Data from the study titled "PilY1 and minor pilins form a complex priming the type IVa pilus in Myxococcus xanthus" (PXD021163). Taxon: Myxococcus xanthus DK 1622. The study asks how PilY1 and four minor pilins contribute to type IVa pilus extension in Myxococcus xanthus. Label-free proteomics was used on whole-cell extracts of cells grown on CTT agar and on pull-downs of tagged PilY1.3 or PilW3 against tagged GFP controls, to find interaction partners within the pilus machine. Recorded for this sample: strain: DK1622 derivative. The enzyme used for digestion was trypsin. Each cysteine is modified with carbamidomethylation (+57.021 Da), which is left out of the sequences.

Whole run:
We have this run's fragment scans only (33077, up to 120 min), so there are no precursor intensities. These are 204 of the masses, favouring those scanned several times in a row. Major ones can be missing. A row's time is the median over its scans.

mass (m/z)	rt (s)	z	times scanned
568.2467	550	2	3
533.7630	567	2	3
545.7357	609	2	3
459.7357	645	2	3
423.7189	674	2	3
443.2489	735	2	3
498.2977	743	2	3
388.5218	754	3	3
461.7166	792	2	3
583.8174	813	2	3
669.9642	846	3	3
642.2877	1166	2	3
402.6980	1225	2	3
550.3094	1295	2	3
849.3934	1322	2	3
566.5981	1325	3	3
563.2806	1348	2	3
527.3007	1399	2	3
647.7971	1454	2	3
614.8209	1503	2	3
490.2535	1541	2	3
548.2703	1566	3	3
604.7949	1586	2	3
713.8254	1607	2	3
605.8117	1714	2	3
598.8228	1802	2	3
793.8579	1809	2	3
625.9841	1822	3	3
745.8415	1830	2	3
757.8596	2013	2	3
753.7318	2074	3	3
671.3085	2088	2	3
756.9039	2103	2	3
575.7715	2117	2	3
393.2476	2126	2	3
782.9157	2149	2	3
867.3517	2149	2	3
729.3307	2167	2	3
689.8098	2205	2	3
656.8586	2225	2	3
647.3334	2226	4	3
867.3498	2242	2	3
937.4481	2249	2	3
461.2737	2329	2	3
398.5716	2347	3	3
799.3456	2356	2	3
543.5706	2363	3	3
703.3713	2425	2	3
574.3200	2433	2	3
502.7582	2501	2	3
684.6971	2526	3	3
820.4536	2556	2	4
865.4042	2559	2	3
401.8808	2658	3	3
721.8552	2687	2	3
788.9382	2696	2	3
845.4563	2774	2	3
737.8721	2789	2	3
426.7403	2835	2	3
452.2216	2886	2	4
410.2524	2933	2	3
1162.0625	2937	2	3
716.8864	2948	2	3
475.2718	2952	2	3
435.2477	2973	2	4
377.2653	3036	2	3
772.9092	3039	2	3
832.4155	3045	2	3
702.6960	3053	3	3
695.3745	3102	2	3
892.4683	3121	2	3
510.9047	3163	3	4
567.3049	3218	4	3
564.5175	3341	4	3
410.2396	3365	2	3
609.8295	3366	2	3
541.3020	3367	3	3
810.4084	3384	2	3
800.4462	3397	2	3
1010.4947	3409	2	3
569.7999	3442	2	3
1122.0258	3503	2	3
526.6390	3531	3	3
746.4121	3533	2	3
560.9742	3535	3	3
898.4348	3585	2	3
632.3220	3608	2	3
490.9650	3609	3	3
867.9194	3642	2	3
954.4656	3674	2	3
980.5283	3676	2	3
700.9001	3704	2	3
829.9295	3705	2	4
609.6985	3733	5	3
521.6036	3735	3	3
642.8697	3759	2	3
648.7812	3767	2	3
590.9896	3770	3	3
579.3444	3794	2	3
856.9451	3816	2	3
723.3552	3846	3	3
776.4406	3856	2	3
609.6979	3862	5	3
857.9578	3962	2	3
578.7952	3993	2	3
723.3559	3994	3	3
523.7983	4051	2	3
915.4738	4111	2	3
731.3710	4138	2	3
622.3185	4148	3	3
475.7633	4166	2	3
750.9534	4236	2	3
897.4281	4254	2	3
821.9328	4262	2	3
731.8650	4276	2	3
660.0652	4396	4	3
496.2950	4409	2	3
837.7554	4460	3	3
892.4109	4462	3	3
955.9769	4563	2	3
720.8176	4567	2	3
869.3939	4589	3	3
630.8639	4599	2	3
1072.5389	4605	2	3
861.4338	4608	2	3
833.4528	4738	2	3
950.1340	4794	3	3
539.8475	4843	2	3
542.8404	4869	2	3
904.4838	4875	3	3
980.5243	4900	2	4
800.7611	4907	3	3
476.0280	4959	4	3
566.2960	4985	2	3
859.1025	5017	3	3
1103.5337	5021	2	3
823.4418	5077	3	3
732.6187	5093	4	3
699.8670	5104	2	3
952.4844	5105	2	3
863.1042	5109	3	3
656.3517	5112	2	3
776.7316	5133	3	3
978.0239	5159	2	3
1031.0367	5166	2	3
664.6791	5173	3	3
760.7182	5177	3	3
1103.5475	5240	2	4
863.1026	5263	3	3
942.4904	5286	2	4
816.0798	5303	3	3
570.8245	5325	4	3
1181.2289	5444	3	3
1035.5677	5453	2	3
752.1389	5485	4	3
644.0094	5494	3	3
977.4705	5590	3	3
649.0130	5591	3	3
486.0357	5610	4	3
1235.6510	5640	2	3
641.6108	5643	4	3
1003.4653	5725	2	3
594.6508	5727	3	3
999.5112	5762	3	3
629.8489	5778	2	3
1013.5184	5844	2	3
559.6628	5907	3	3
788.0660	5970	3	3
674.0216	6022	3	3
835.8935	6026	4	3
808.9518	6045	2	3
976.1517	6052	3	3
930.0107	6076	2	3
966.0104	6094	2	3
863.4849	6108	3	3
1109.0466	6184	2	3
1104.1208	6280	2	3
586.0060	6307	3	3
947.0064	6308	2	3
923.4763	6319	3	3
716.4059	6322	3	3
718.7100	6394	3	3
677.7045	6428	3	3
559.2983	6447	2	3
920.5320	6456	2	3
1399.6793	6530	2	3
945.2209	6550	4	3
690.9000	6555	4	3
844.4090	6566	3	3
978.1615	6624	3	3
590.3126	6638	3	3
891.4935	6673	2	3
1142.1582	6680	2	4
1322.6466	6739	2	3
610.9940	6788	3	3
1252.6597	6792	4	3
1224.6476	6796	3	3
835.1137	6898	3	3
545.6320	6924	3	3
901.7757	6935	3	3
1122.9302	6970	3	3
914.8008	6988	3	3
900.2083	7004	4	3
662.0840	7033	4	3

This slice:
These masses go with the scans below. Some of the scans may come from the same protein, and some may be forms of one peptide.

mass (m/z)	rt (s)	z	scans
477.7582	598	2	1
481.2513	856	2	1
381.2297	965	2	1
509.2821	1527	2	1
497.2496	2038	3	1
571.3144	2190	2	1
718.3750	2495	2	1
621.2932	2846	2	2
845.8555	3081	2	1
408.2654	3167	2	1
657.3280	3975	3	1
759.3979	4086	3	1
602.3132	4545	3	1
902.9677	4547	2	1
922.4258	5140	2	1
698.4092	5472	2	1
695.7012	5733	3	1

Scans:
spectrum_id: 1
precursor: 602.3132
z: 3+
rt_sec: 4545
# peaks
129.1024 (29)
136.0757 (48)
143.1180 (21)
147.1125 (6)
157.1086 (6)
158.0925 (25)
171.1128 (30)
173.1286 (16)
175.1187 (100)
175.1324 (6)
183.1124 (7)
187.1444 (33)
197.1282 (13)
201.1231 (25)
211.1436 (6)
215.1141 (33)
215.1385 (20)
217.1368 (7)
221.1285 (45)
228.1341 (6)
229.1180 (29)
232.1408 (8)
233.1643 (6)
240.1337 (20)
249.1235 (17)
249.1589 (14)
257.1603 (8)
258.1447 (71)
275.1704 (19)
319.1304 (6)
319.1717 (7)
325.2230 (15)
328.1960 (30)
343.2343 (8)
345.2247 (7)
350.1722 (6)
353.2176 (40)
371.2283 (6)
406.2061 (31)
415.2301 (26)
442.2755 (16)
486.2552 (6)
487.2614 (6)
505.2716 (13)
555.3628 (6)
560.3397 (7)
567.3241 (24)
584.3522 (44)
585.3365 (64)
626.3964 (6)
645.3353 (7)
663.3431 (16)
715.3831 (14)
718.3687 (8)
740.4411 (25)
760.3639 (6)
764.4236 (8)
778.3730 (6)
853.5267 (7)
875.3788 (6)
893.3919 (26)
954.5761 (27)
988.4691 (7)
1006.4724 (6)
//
Best candidate: VASDLVTIIDDGTVSSGR (95%)
Assigned peaks:
143.12  a2+
157.11  y1-H2O+
158.09  y1-NH3+
171.11  b2+
175.12  y1+
215.11  y2-NH3+
232.14  y2+
240.13  b3-H2O+
258.14  b3+
319.17  y3+
406.21  y4+
486.26  b5+
487.26  y5-H2O+
505.27  y5+
645.34  y7-H2O+
663.34  y7+
760.36  y8-H2O+
778.37  y8+
875.38  y9-H2O+
893.39  y9+
988.47  y10-H2O+
1006.47  y10+
Looks chimeric with: TFTINALGPLR/2 at m/z 601.85, with b2+ 249.12, b3+ 350.17, y4+ 442.28, y5+ 555.36, y6+ 626.40, y7+ 740.44, y8+ 853.53, y9+ 954.58

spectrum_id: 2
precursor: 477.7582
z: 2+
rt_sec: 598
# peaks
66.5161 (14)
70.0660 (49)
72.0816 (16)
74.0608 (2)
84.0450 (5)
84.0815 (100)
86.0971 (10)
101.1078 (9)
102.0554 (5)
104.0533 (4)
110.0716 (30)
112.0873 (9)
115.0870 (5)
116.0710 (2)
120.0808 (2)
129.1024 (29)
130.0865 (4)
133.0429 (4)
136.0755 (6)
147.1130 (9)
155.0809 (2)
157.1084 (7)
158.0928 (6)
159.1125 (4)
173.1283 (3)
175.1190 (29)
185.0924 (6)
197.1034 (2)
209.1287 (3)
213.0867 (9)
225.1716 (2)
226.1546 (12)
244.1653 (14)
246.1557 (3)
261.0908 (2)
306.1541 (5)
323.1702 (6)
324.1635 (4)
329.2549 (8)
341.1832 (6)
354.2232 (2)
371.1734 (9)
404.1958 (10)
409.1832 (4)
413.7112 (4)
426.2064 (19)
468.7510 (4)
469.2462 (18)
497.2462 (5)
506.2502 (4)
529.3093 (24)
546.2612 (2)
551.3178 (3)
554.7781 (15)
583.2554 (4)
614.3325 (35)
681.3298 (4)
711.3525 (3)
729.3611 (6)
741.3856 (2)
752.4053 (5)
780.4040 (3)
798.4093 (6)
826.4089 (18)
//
Best candidate: KPDPICPK (99%)
Assigned peaks:
70.07  immonium P
84.08  immonium K-NH3
86.10  immonium L/I
101.11  a1+
129.10  y1-H2O+
130.09  y1-NH3+
133.04  immonium C(cam)
147.11  y1+
209.13  b2-NH3+
226.15  b2+
244.17  y2+
323.17  b3-H2O+
341.18  b3+
371.17  int(PIC)
404.20  y3+
413.71  y7++
468.75  prec-H2O++
469.25  prec-NH3++
551.32  b5+
583.26  int(PDPIC)
614.33  y5+
711.35  b6+
729.36  y6+
826.41  y7+

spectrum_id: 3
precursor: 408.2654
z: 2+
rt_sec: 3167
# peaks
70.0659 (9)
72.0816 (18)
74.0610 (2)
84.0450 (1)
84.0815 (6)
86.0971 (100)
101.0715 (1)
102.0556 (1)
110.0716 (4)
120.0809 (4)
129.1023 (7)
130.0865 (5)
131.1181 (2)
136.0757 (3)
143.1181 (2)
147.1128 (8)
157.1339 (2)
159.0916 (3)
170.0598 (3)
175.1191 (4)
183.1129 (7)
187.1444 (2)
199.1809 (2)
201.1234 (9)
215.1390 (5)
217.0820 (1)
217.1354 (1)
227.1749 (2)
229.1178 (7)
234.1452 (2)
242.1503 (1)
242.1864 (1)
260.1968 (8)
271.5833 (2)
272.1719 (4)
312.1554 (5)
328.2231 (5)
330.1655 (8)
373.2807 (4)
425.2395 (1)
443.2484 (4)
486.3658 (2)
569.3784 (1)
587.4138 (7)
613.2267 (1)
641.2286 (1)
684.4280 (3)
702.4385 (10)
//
Best candidate: LDTLLLK (99%)
Assigned peaks:
74.06  immonium T
84.08  immonium K-NH3
86.10  immonium L/I
129.10  y1-H2O+
130.09  y1-NH3+
147.11  y1+
187.14  int(TL-CO)
199.18  int(LL-CO)
201.12  a2+
215.14  int(TL)
217.08  int(DT)
227.17  int(LL)
229.12  b2+
242.19  y2-H2O+
260.20  y2+
312.16  b3-H2O+
328.22  int(TLL)
330.17  b3+
373.28  y3+
425.24  b4-H2O+
443.25  b4+
486.37  y4+
587.41  y5+
684.43  y6-H2O+
702.44  y6+

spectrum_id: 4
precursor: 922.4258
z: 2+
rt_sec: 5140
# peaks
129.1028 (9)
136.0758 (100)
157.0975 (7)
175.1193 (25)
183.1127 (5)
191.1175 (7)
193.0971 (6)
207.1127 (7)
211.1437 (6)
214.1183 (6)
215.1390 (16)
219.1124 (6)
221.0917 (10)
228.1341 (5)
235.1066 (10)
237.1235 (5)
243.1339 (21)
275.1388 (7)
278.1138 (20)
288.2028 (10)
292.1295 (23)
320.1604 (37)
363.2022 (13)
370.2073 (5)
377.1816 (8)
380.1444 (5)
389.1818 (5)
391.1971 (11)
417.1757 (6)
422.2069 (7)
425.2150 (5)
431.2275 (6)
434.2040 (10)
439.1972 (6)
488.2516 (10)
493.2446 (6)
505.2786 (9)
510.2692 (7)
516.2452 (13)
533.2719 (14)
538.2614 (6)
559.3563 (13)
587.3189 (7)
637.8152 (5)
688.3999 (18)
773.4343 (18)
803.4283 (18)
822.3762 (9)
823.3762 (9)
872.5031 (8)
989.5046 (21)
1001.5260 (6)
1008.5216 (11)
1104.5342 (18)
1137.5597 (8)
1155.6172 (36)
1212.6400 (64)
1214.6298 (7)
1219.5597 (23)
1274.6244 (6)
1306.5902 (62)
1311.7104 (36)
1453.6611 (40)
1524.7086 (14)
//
Best candidate: VGYAFSDDWDESALLR (99%)
Assigned peaks:
129.10  a2+
136.08  immonium Y
157.10  b2+
175.12  y1+
191.12  int(AF-CO)
193.10  int(GY-CO)
207.11  int(YA-CO)
219.11  int(AF)
221.09  int(GY)
235.11  int(YA)
288.20  y2+
292.13  int(GYA)
320.16  b3+
363.20  a4+
391.20  b4+
439.20  int(GYAF)
510.27  a5+
538.26  b5+
559.36  y5+
688.40  y6+
803.43  y7+
989.50  y8+
1104.53  y9+
1219.56  y10+
1306.59  y11+
1453.66  y12+
1524.71  y13+
Looks chimeric with: GVYNVVGPGEVPLSAVMR/2 at m/z 922.49, with b4+ 434.20, b5+ 533.27, y7+ 773.43, y8+ 872.50, y11+ 1155.62, y12+ 1212.64, y13+ 1311.71

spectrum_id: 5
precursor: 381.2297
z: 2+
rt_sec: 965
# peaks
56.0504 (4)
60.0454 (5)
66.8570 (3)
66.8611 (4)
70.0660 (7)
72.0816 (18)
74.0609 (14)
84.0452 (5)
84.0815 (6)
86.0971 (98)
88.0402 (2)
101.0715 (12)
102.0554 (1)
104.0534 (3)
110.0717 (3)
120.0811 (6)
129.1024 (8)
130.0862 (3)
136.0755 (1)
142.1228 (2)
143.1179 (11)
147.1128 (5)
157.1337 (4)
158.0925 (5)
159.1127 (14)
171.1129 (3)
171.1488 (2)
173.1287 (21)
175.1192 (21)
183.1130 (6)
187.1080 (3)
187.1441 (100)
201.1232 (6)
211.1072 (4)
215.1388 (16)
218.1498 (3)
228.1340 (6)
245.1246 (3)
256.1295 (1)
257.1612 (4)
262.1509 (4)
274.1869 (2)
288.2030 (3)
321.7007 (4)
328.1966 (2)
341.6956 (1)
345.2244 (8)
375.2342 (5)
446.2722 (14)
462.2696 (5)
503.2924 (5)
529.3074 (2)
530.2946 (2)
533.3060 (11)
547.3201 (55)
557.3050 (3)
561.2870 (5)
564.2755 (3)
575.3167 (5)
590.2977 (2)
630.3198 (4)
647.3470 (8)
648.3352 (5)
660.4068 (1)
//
Best candidate: TLTTAVR (95%)
Assigned peaks:
72.08  immonium V
74.06  a1+
86.10  immonium L/I
143.12  int(AV-CO)
158.09  y1-NH3+
171.11  int(AV)
175.12  y1+
187.14  a2+
215.14  b2+
257.16  y2-NH3+
274.19  y2+
321.70  y6-H2O++
328.20  y3-NH3+
345.22  y3+
446.27  y4+
529.31  y5-H2O+
530.29  y5-NH3+
547.32  y5+
660.41  y6+
Looks chimeric with: LNASISR/2 at m/z 380.72, with b2+ 228.13, y2+ 262.15, y3+ 375.23, y4+ 462.27, y5+ 533.31, y6+ 647.35

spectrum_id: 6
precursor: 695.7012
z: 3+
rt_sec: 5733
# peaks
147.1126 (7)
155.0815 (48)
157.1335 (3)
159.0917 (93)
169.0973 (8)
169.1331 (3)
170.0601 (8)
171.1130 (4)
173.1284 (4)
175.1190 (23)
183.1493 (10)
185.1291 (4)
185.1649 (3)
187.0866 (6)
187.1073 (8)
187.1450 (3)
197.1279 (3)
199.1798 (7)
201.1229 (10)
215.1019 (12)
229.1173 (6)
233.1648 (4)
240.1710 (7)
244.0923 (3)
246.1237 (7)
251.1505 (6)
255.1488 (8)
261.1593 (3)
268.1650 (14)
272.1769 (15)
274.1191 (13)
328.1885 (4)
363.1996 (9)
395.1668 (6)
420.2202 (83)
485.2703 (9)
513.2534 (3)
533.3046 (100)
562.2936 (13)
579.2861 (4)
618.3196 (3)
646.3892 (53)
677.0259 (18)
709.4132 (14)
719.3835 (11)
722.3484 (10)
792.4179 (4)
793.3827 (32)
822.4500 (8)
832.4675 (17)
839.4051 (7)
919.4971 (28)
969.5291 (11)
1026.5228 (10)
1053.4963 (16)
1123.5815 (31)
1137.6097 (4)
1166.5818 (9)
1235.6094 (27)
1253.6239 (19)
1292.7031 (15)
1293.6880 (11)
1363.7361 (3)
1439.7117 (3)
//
Best candidate: VDIAEGHAPYLSWILGSTR (90%)
Assigned peaks:
157.13  int(IA-CO)
159.09  immonium W
169.10  int(AP)
171.11  int(LG)
173.13  int(LS-CO)
175.12  y1+
185.13  int(IA)
187.11  a2+
201.12  int(LS)
215.10  b2+
229.12  int(DI)
246.12  int(SW-CO)
274.12  int(SW)
328.19  b3+
363.20  y3+
395.17  int(AEGH)
420.22  y4+
533.30  y5+
646.39  y6+
722.35  b7+
793.38  b8+
832.47  y7+
919.50  y8+
1053.50  b10+
1166.58  b11+
1235.61  b12-H2O+
1253.62  b12+
1292.70  y11+
1363.74  y12+
1439.71  b13+

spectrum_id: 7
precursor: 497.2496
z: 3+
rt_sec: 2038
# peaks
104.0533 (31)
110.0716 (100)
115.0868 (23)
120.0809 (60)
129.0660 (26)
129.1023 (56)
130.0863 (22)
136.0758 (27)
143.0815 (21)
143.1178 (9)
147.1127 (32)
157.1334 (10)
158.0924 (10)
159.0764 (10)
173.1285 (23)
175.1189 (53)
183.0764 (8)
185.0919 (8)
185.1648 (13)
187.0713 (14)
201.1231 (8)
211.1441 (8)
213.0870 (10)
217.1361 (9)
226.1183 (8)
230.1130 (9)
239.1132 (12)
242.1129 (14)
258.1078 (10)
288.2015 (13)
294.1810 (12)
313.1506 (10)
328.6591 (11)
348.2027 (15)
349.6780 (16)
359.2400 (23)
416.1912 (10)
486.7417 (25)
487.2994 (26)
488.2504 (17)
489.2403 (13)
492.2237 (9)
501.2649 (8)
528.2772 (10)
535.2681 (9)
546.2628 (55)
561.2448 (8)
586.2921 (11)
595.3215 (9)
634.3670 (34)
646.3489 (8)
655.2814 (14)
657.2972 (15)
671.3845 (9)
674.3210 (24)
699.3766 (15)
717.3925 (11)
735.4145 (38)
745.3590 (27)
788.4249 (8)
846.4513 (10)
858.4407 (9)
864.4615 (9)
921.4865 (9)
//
Best candidate: AASTAVMIAQGGGAER (90%)
Assigned peaks:
104.05  immonium M
115.09  a2+
143.08  b2+
158.09  y1-NH3+
175.12  y1+
230.11  b3+
258.11  int(GAE)
313.15  b4-H2O+
328.66  y7-H2O++
489.24  y5+
501.26  b6+
546.26  y6+
657.30  y7-NH3+
674.32  y7+
745.36  y8+
858.44  y9+

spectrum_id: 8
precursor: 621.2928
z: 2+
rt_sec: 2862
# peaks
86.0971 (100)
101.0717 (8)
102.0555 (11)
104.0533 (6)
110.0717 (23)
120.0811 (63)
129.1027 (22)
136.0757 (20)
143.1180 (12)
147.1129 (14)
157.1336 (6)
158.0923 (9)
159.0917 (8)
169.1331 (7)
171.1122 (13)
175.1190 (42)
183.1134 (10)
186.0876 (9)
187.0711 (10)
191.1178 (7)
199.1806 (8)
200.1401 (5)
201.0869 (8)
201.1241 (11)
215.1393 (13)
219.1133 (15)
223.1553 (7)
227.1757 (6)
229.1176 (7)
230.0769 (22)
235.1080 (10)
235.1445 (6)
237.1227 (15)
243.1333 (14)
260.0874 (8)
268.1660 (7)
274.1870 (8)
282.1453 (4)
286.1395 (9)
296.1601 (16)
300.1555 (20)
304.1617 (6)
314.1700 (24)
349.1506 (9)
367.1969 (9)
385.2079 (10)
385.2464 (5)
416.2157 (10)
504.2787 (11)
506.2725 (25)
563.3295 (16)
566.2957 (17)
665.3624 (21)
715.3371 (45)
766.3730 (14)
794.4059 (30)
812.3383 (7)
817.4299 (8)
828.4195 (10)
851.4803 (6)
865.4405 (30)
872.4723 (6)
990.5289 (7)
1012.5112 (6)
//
Best candidate: GGDFAEVYVER (99%)
Assigned peaks:
102.06  immonium E
120.08  immonium F
136.08  immonium Y
158.09  y1-NH3+
175.12  y1+
230.08  b3+
282.15  int(AEV-H2O)
300.16  int(AEV)
304.16  y2+
566.30  y4+
665.36  y5+
794.41  y6+
865.44  y7+
1012.51  y8+

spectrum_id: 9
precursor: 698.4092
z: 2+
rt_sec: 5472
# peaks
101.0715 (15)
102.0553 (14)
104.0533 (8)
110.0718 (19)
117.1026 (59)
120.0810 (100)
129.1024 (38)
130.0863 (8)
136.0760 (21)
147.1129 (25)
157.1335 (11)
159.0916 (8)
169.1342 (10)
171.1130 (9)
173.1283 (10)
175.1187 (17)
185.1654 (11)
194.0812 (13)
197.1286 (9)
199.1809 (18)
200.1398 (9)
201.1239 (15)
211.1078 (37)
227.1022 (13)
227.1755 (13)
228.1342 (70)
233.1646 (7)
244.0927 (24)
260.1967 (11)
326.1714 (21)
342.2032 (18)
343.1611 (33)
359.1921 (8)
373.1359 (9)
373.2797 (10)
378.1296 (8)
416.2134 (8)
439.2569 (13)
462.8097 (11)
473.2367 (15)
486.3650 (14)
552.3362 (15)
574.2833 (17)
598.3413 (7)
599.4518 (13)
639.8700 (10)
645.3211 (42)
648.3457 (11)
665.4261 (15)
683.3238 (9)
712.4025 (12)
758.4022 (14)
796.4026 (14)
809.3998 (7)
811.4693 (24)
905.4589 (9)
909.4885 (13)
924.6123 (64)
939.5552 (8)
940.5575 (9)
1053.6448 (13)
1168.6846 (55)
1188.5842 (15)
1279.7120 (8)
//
Best candidate: VQDEPEVLLLLK (50%) / VQDEPEVLLILK (50%)
Assigned peaks, taking the likeliest candidate:
101.07  immonium Q
102.06  immonium E
129.10  y1-H2O+
130.09  y1-NH3+
147.11  y1+
200.14  a2+
211.11  b2-NH3+
228.13  b2+
260.20  y2+
326.17  int(PEV)
342.20  int(EVL)
343.16  b3+
373.14  int(QDE)
373.28  y3+
439.26  int(PEVL)
462.81  y8++
486.37  y4+
552.34  int(PEVLL)
599.45  y5+
639.87  y11-H2O++
665.43  int(PEVLLL)
924.61  y8+
1168.68  y10+
1279.71  y11-NH3+
Looks chimeric with: KGLLDAGGVFDDFIATGGPDK/3 at m/z 698.36, with y3+ 359.19, y4+ 416.21, y5+ 473.24, y6+ 574.28, y7+ 645.32, b8+ 712.40, y8+ 758.40, b9+ 811.47, b12+ 1188.58

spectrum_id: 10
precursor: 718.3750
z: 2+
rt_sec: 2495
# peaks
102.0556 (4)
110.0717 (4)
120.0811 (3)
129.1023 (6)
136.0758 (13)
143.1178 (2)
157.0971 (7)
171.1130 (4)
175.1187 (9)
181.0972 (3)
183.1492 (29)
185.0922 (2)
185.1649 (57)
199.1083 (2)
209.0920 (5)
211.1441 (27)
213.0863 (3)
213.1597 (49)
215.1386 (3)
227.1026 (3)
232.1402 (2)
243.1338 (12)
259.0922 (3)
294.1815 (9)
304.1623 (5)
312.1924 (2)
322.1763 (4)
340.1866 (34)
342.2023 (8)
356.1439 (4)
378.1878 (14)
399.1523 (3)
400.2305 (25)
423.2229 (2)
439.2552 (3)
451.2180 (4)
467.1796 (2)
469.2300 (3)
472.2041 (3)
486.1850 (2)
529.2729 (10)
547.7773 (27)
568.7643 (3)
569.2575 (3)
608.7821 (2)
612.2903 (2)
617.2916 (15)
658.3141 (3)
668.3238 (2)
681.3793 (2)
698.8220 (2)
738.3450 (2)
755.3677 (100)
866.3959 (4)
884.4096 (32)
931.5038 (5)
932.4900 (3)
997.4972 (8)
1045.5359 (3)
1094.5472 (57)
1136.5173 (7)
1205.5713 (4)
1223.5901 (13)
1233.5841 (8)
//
Best candidate: VIEPIEPEEPAGR (99%)
Assigned peaks:
102.06  immonium E
175.12  y1+
183.15  int(PI-CO)
185.16  a2+
199.11  int(EP-CO)
209.09  int(EP-H2O)
211.14  int(PI)
213.16  b2+
215.14  int(IE-CO)
227.10  int(EP)
232.14  y2+
243.13  int(IE)
259.09  int(EE)
322.18  int(IEP-H2O)
340.19  int(IEP)
342.20  b3+
356.14  int(EPE)
378.19  y7++
400.23  y4+
439.26  b4+
469.23  int(EPIE)
529.27  y5+
547.78  y10++
658.31  y6+
681.38  b6+
738.35  y7-NH3+
755.37  y7+
866.40  y8-H2O+
884.41  y8+
997.50  y9+
1094.55  y10+
1205.57  y11-H2O+
1223.59  y11+

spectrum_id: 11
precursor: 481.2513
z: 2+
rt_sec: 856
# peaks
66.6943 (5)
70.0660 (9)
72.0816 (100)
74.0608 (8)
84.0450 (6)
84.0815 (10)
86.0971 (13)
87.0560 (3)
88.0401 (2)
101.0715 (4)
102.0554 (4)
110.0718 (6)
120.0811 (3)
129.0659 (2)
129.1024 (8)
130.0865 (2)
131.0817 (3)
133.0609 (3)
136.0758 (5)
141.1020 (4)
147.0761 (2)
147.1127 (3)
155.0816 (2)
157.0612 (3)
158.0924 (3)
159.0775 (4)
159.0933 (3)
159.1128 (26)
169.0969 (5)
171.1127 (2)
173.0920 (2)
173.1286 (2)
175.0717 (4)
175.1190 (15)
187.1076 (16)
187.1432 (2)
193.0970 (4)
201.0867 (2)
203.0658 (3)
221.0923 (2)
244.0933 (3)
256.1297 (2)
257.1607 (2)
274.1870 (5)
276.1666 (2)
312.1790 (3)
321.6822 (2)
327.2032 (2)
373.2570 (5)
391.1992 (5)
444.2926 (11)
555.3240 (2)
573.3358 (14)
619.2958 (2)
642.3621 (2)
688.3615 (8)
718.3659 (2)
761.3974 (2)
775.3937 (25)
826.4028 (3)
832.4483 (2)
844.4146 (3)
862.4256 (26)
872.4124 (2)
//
Best candidate: VSSDEAVVR (99%)
Assigned peaks:
72.08  immonium V
84.05  immonium E-H2O
88.04  immonium D
102.06  immonium E
147.08  int(SS-CO)
157.06  int(SS-H2O)
158.09  y1-NH3+
159.11  a2+
169.10  b2-H2O+
171.11  int(AV)
173.09  int(EA-CO)
175.07  int(SS)
175.12  y1+
187.11  b2+
201.09  int(EA)
203.07  int(SD)
256.13  b3-H2O+
257.16  y2-NH3+
274.19  y2+
373.26  y3+
444.29  y4+
555.32  y5-H2O+
573.34  y5+
688.36  y6+
775.39  y7+
844.41  y8-H2O+
862.43  y8+

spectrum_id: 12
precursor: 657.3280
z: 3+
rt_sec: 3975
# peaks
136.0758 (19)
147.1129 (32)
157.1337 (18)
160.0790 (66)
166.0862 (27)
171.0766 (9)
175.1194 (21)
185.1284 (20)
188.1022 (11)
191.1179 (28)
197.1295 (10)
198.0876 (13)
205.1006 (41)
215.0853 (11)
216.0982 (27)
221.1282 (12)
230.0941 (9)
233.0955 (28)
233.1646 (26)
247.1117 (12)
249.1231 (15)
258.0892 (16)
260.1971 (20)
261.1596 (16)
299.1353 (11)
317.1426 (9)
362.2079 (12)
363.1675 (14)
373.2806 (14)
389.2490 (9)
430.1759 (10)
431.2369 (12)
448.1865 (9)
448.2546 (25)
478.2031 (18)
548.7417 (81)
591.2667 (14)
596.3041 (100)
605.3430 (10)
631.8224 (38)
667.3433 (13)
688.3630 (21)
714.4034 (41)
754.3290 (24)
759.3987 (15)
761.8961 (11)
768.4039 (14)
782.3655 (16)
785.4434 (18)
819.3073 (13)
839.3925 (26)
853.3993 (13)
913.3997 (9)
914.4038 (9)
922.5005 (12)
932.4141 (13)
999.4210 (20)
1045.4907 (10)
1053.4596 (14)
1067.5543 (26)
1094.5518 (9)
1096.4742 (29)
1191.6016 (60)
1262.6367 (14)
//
Best candidate: MTNTFLAPGDHAPEDILK (99%)
Assigned peaks:
147.11  y1+
205.10  a2+
215.09  b2-H2O+
233.10  b2+
260.20  y2+
362.21  int(TFL)
363.17  int(NTF)
373.28  y3+
430.18  b4-H2O+
448.19  b4+
478.20  int(PGDHA)
596.30  y11++
631.82  y12++
688.36  y13++
714.40  y6+
761.90  y14++
785.44  y7+
922.50  y8+
1094.55  y10+
1191.60  y11+
1262.64  y12+

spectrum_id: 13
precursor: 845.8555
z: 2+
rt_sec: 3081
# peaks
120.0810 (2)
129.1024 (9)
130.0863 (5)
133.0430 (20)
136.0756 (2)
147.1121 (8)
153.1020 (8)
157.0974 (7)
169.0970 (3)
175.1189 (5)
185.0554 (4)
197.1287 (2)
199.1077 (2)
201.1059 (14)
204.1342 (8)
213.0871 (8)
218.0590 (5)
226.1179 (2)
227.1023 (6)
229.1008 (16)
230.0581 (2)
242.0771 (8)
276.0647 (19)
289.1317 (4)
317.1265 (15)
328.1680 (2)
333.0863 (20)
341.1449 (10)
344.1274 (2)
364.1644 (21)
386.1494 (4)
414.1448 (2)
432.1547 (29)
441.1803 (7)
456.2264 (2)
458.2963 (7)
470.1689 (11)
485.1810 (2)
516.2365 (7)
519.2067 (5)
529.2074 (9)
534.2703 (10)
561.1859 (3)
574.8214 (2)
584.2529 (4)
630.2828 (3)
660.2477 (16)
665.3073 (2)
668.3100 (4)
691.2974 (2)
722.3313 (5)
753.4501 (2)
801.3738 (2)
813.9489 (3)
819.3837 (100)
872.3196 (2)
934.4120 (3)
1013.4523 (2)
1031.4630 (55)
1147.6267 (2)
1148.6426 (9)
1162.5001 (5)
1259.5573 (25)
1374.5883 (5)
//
Best candidate: VGCDPMPDPGMGICGK (99%)
Assigned peaks:
129.10  a2+
130.09  y1-NH3+
133.04  immonium C(cam)
147.11  y1+
157.10  b2+
201.11  int(PM-CO)
204.13  y2+
213.09  int(DP)
218.06  int(GC)
229.10  int(PM)
276.06  int(CD)
289.13  a3+
317.13  b3+
333.09  int(GCD)
344.13  int(DPM)
364.16  y3+
414.14  b4-H2O+
432.15  b4+
441.18  int(DPMP)
456.23  int(PGMGI)
516.24  y10++
529.21  b5+
534.27  y5+
630.28  y12++
660.25  b6+
665.31  y6+
722.33  y7+
819.38  y8+
872.32  b8+
934.41  y9+
1013.45  y10-H2O+
1031.46  y10+
1162.50  y11+
1259.56  y12+
1374.59  y13+

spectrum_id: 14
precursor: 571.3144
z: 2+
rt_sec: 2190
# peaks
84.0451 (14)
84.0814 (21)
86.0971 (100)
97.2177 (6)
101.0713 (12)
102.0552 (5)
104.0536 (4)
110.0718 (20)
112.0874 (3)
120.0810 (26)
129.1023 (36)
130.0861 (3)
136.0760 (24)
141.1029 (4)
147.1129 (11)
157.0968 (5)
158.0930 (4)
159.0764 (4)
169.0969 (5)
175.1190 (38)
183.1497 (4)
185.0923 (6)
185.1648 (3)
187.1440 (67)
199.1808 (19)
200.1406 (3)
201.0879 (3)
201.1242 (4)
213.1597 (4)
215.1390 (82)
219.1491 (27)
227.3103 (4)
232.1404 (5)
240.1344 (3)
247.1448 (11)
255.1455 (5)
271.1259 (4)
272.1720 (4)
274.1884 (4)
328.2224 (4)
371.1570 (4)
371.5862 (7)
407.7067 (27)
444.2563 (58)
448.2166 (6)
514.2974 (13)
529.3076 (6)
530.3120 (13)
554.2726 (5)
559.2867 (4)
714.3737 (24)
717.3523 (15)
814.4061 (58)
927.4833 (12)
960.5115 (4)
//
Best candidate: TILPSADPATR (99%)
Assigned peaks:
86.10  immonium L/I
112.09  immonium R-NH3
141.10  int(PA-CO)
157.10  int(PS-CO)
158.09  y1-NH3+
159.08  int(SA)
169.10  int(PA)
175.12  y1+
185.09  int(PS)
187.14  a2+
215.14  b2+
328.22  b3+
371.16  int(PSAD)
407.71  y8++
444.26  y4+
559.29  y5+
717.35  y7+
814.41  y8+
927.48  y9+

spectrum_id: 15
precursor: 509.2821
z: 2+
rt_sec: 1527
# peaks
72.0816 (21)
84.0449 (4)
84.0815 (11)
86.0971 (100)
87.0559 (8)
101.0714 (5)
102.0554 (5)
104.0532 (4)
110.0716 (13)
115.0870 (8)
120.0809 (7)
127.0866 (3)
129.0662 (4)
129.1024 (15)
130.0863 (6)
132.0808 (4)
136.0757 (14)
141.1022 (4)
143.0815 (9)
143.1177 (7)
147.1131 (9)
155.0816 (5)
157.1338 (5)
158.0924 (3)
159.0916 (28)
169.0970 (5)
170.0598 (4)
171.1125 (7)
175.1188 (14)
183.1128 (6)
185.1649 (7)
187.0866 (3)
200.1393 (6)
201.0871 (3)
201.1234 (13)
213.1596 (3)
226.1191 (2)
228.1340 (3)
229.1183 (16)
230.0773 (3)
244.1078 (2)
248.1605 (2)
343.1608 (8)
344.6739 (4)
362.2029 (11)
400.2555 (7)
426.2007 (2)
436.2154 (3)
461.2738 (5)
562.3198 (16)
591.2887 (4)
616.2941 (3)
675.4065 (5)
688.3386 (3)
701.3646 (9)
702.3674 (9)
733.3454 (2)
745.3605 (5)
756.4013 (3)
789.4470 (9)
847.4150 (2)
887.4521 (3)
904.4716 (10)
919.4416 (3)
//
Best candidate: IDNITVGGTK (99%)
Assigned peaks:
72.08  immonium V
84.08  immonium K-NH3
86.10  immonium L/I
87.06  immonium N
129.10  y1-H2O+
130.09  y1-NH3+
147.11  y1+
200.14  int(NI-CO)
201.12  a2+
228.13  int(NI)
229.12  b2+
230.08  int(DN)
248.16  y2+
343.16  b3+
362.20  y4+
461.27  y5+
562.32  y6+
675.41  y7+
789.45  y8+
887.45  y9-NH3+
904.47  y9+

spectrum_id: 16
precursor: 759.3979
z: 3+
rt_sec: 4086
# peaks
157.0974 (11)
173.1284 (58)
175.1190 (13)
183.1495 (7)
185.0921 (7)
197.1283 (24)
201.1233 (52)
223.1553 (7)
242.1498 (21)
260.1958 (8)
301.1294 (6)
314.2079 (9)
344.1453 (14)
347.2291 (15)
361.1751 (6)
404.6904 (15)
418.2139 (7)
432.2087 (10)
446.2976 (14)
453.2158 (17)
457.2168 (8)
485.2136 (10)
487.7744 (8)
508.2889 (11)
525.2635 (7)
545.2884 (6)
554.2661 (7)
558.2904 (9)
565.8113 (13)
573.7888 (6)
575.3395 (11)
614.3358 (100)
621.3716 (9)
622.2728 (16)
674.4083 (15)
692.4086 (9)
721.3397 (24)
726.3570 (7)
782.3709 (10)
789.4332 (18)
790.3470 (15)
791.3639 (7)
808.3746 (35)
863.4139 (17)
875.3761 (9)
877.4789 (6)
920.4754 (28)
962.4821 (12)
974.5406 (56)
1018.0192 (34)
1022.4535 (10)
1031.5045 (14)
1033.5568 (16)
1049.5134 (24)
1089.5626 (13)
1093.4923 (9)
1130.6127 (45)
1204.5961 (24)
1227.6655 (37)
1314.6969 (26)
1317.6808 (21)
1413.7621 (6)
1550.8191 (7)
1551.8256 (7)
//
Best candidate: AAVPSHYHVSPPLMDVEVSLK (99%)
Assigned peaks:
157.10  int(PS-CO)
185.09  int(PS)
197.13  int(VP)
242.15  b3+
260.20  y2+
301.13  int(HY)
344.15  int(DVE)
347.23  y3+
432.21  b8++
446.30  y4+
485.21  int(PSHY)
525.26  b10++
545.29  b6-H2O+
554.27  int(PPLMD)
565.81  y10++
573.79  b11++
575.34  y5+
614.34  y11++
622.27  int(PSHYH)
674.41  y6+
721.34  int(PSHYHV)
726.36  b7+
789.43  y7+
863.41  b8+
920.48  y8+
962.48  b9+
1018.02  y18++
1031.50  b10-H2O+
1033.56  y9+
1049.51  b10+
1130.61  y10+
1227.67  y11+
1314.70  y12+
1413.76  y13+
1550.82  y14+
1551.83  y14+ M+1
Looks chimeric with: TVLDDPNAALGLYR/2 at m/z 759.40, with y1+ 175.12, b2+ 201.12, b3+ 314.21, y4+ 508.29, y5+ 621.37, y6+ 692.41, y9+ 974.54, y10+ 1089.56, y11+ 1204.60, y12+ 1317.68

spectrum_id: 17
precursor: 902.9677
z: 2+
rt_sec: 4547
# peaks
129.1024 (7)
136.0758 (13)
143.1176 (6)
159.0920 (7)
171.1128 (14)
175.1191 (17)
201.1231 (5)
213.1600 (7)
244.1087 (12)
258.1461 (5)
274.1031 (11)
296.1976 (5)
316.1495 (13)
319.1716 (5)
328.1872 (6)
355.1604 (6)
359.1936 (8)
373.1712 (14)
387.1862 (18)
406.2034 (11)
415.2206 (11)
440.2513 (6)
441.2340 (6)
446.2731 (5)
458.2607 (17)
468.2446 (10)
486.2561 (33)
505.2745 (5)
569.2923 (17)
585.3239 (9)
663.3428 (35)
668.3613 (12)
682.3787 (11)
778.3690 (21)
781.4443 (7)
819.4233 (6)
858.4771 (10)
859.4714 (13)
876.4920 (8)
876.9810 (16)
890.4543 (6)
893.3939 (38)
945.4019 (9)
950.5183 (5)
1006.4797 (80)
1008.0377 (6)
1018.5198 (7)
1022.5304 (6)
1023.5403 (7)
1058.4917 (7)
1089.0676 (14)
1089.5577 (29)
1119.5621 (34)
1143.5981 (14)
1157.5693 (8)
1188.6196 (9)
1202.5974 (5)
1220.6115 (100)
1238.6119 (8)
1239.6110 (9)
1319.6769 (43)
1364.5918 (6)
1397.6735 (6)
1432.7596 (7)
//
The same neutral mass as scan 1, at another charge and at about the same time. Shared peaks include scan 1's y1+, y3+, y4+, y5+, y7+, y8+, y9+ and y10+.
Best candidate: VASDLVTIIDDGTVSSGR (99%)
Assigned peaks:
143.12  a2+
171.11  b2+
175.12  y1+
201.12  int(VT)
213.16  int(LV)
258.15  b3+
274.10  int(ASD)
316.15  int(SDL)
319.17  y3+
328.19  int(DLV)
355.16  b4-H2O+
373.17  b4+
387.19  int(ASDL)
406.20  y4+
415.22  int(SDLV)
458.26  a5+
468.24  b5-H2O+
486.26  b5+
505.27  y5+
585.32  b6+
663.34  y7+
668.36  b7-H2O+
778.37  y8+
781.44  b8-H2O+
893.39  y9+
1006.48  y10+
1119.56  y11+
1202.60  y12-H2O+
1220.61  y12+
1319.68  y13+
1432.76  y14+

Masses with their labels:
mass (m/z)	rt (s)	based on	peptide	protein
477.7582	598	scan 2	KPDPICPK	Conserved domain protein (Q1D0G1)
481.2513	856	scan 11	VSSDEAVVR	Efflux transporter, RND family, MFP subunit (Q1DEI9)
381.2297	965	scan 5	TLTTAVR	tldD
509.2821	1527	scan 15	IDNITVGGTK	tldD
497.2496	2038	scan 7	AASTAVMIAQGGGAER	tldD
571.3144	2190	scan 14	TILPSADPATR	Efflux transporter, RND family, MFP subunit (Q1DEI9)
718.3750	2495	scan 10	VIEPIEPEEPAGR	Conserved domain protein (Q1D0G1)
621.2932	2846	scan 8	GGDFAEVYVER	tldD
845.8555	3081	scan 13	VGCDPMPDPGMGICGK	tldD
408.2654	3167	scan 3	LDTLLLK	Efflux transporter, RND family, MFP subunit (Q1DEI9)
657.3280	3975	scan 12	MTNTFLAPGDHAPEDILK	tldD
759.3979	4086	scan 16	AAVPSHYHVSPPLMDVEVSLK	tldD
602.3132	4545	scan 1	VASDLVTIIDDGTVSSGR	tldD
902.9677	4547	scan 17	VASDLVTIIDDGTVSSGR	tldD
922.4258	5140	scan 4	VGYAFSDDWDESALLR	tldD
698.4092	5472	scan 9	VQDEPEVLLLLK (I or L uncertain)	cutA
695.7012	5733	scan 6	VDIAEGHAPYLSWILGSTR	cutA

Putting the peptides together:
- Scans 1, 4, 5, 7, 8, 12, 13, 15, 16 and 17: 9 peptides of TldD protein (tldD, Q1D9D5). These scans cover residues 46-63, 90-121, 128-148, 299-316, 373-390, 451-466 and 482-491 of its 493 residues.
- Scans 2 and 10: 2 peptides of Conserved domain protein (MXAN_5724, Q1D0G1). These scans cover residues 24-31 and 59-71 of its 97 residues.
- Scans 3, 11 and 14: 3 peptides of Efflux transporter, RND family, MFP subunit (MXAN_0666, Q1DEI9). These scans cover residues 217-223 and 249-268 of its 369 residues.
- Scans 6 and 9: 2 peptides of Divalent ion tolerance protein (cutA, Q1D2U2). These scans cover residues 49-60 and 87-105 of its 108 residues.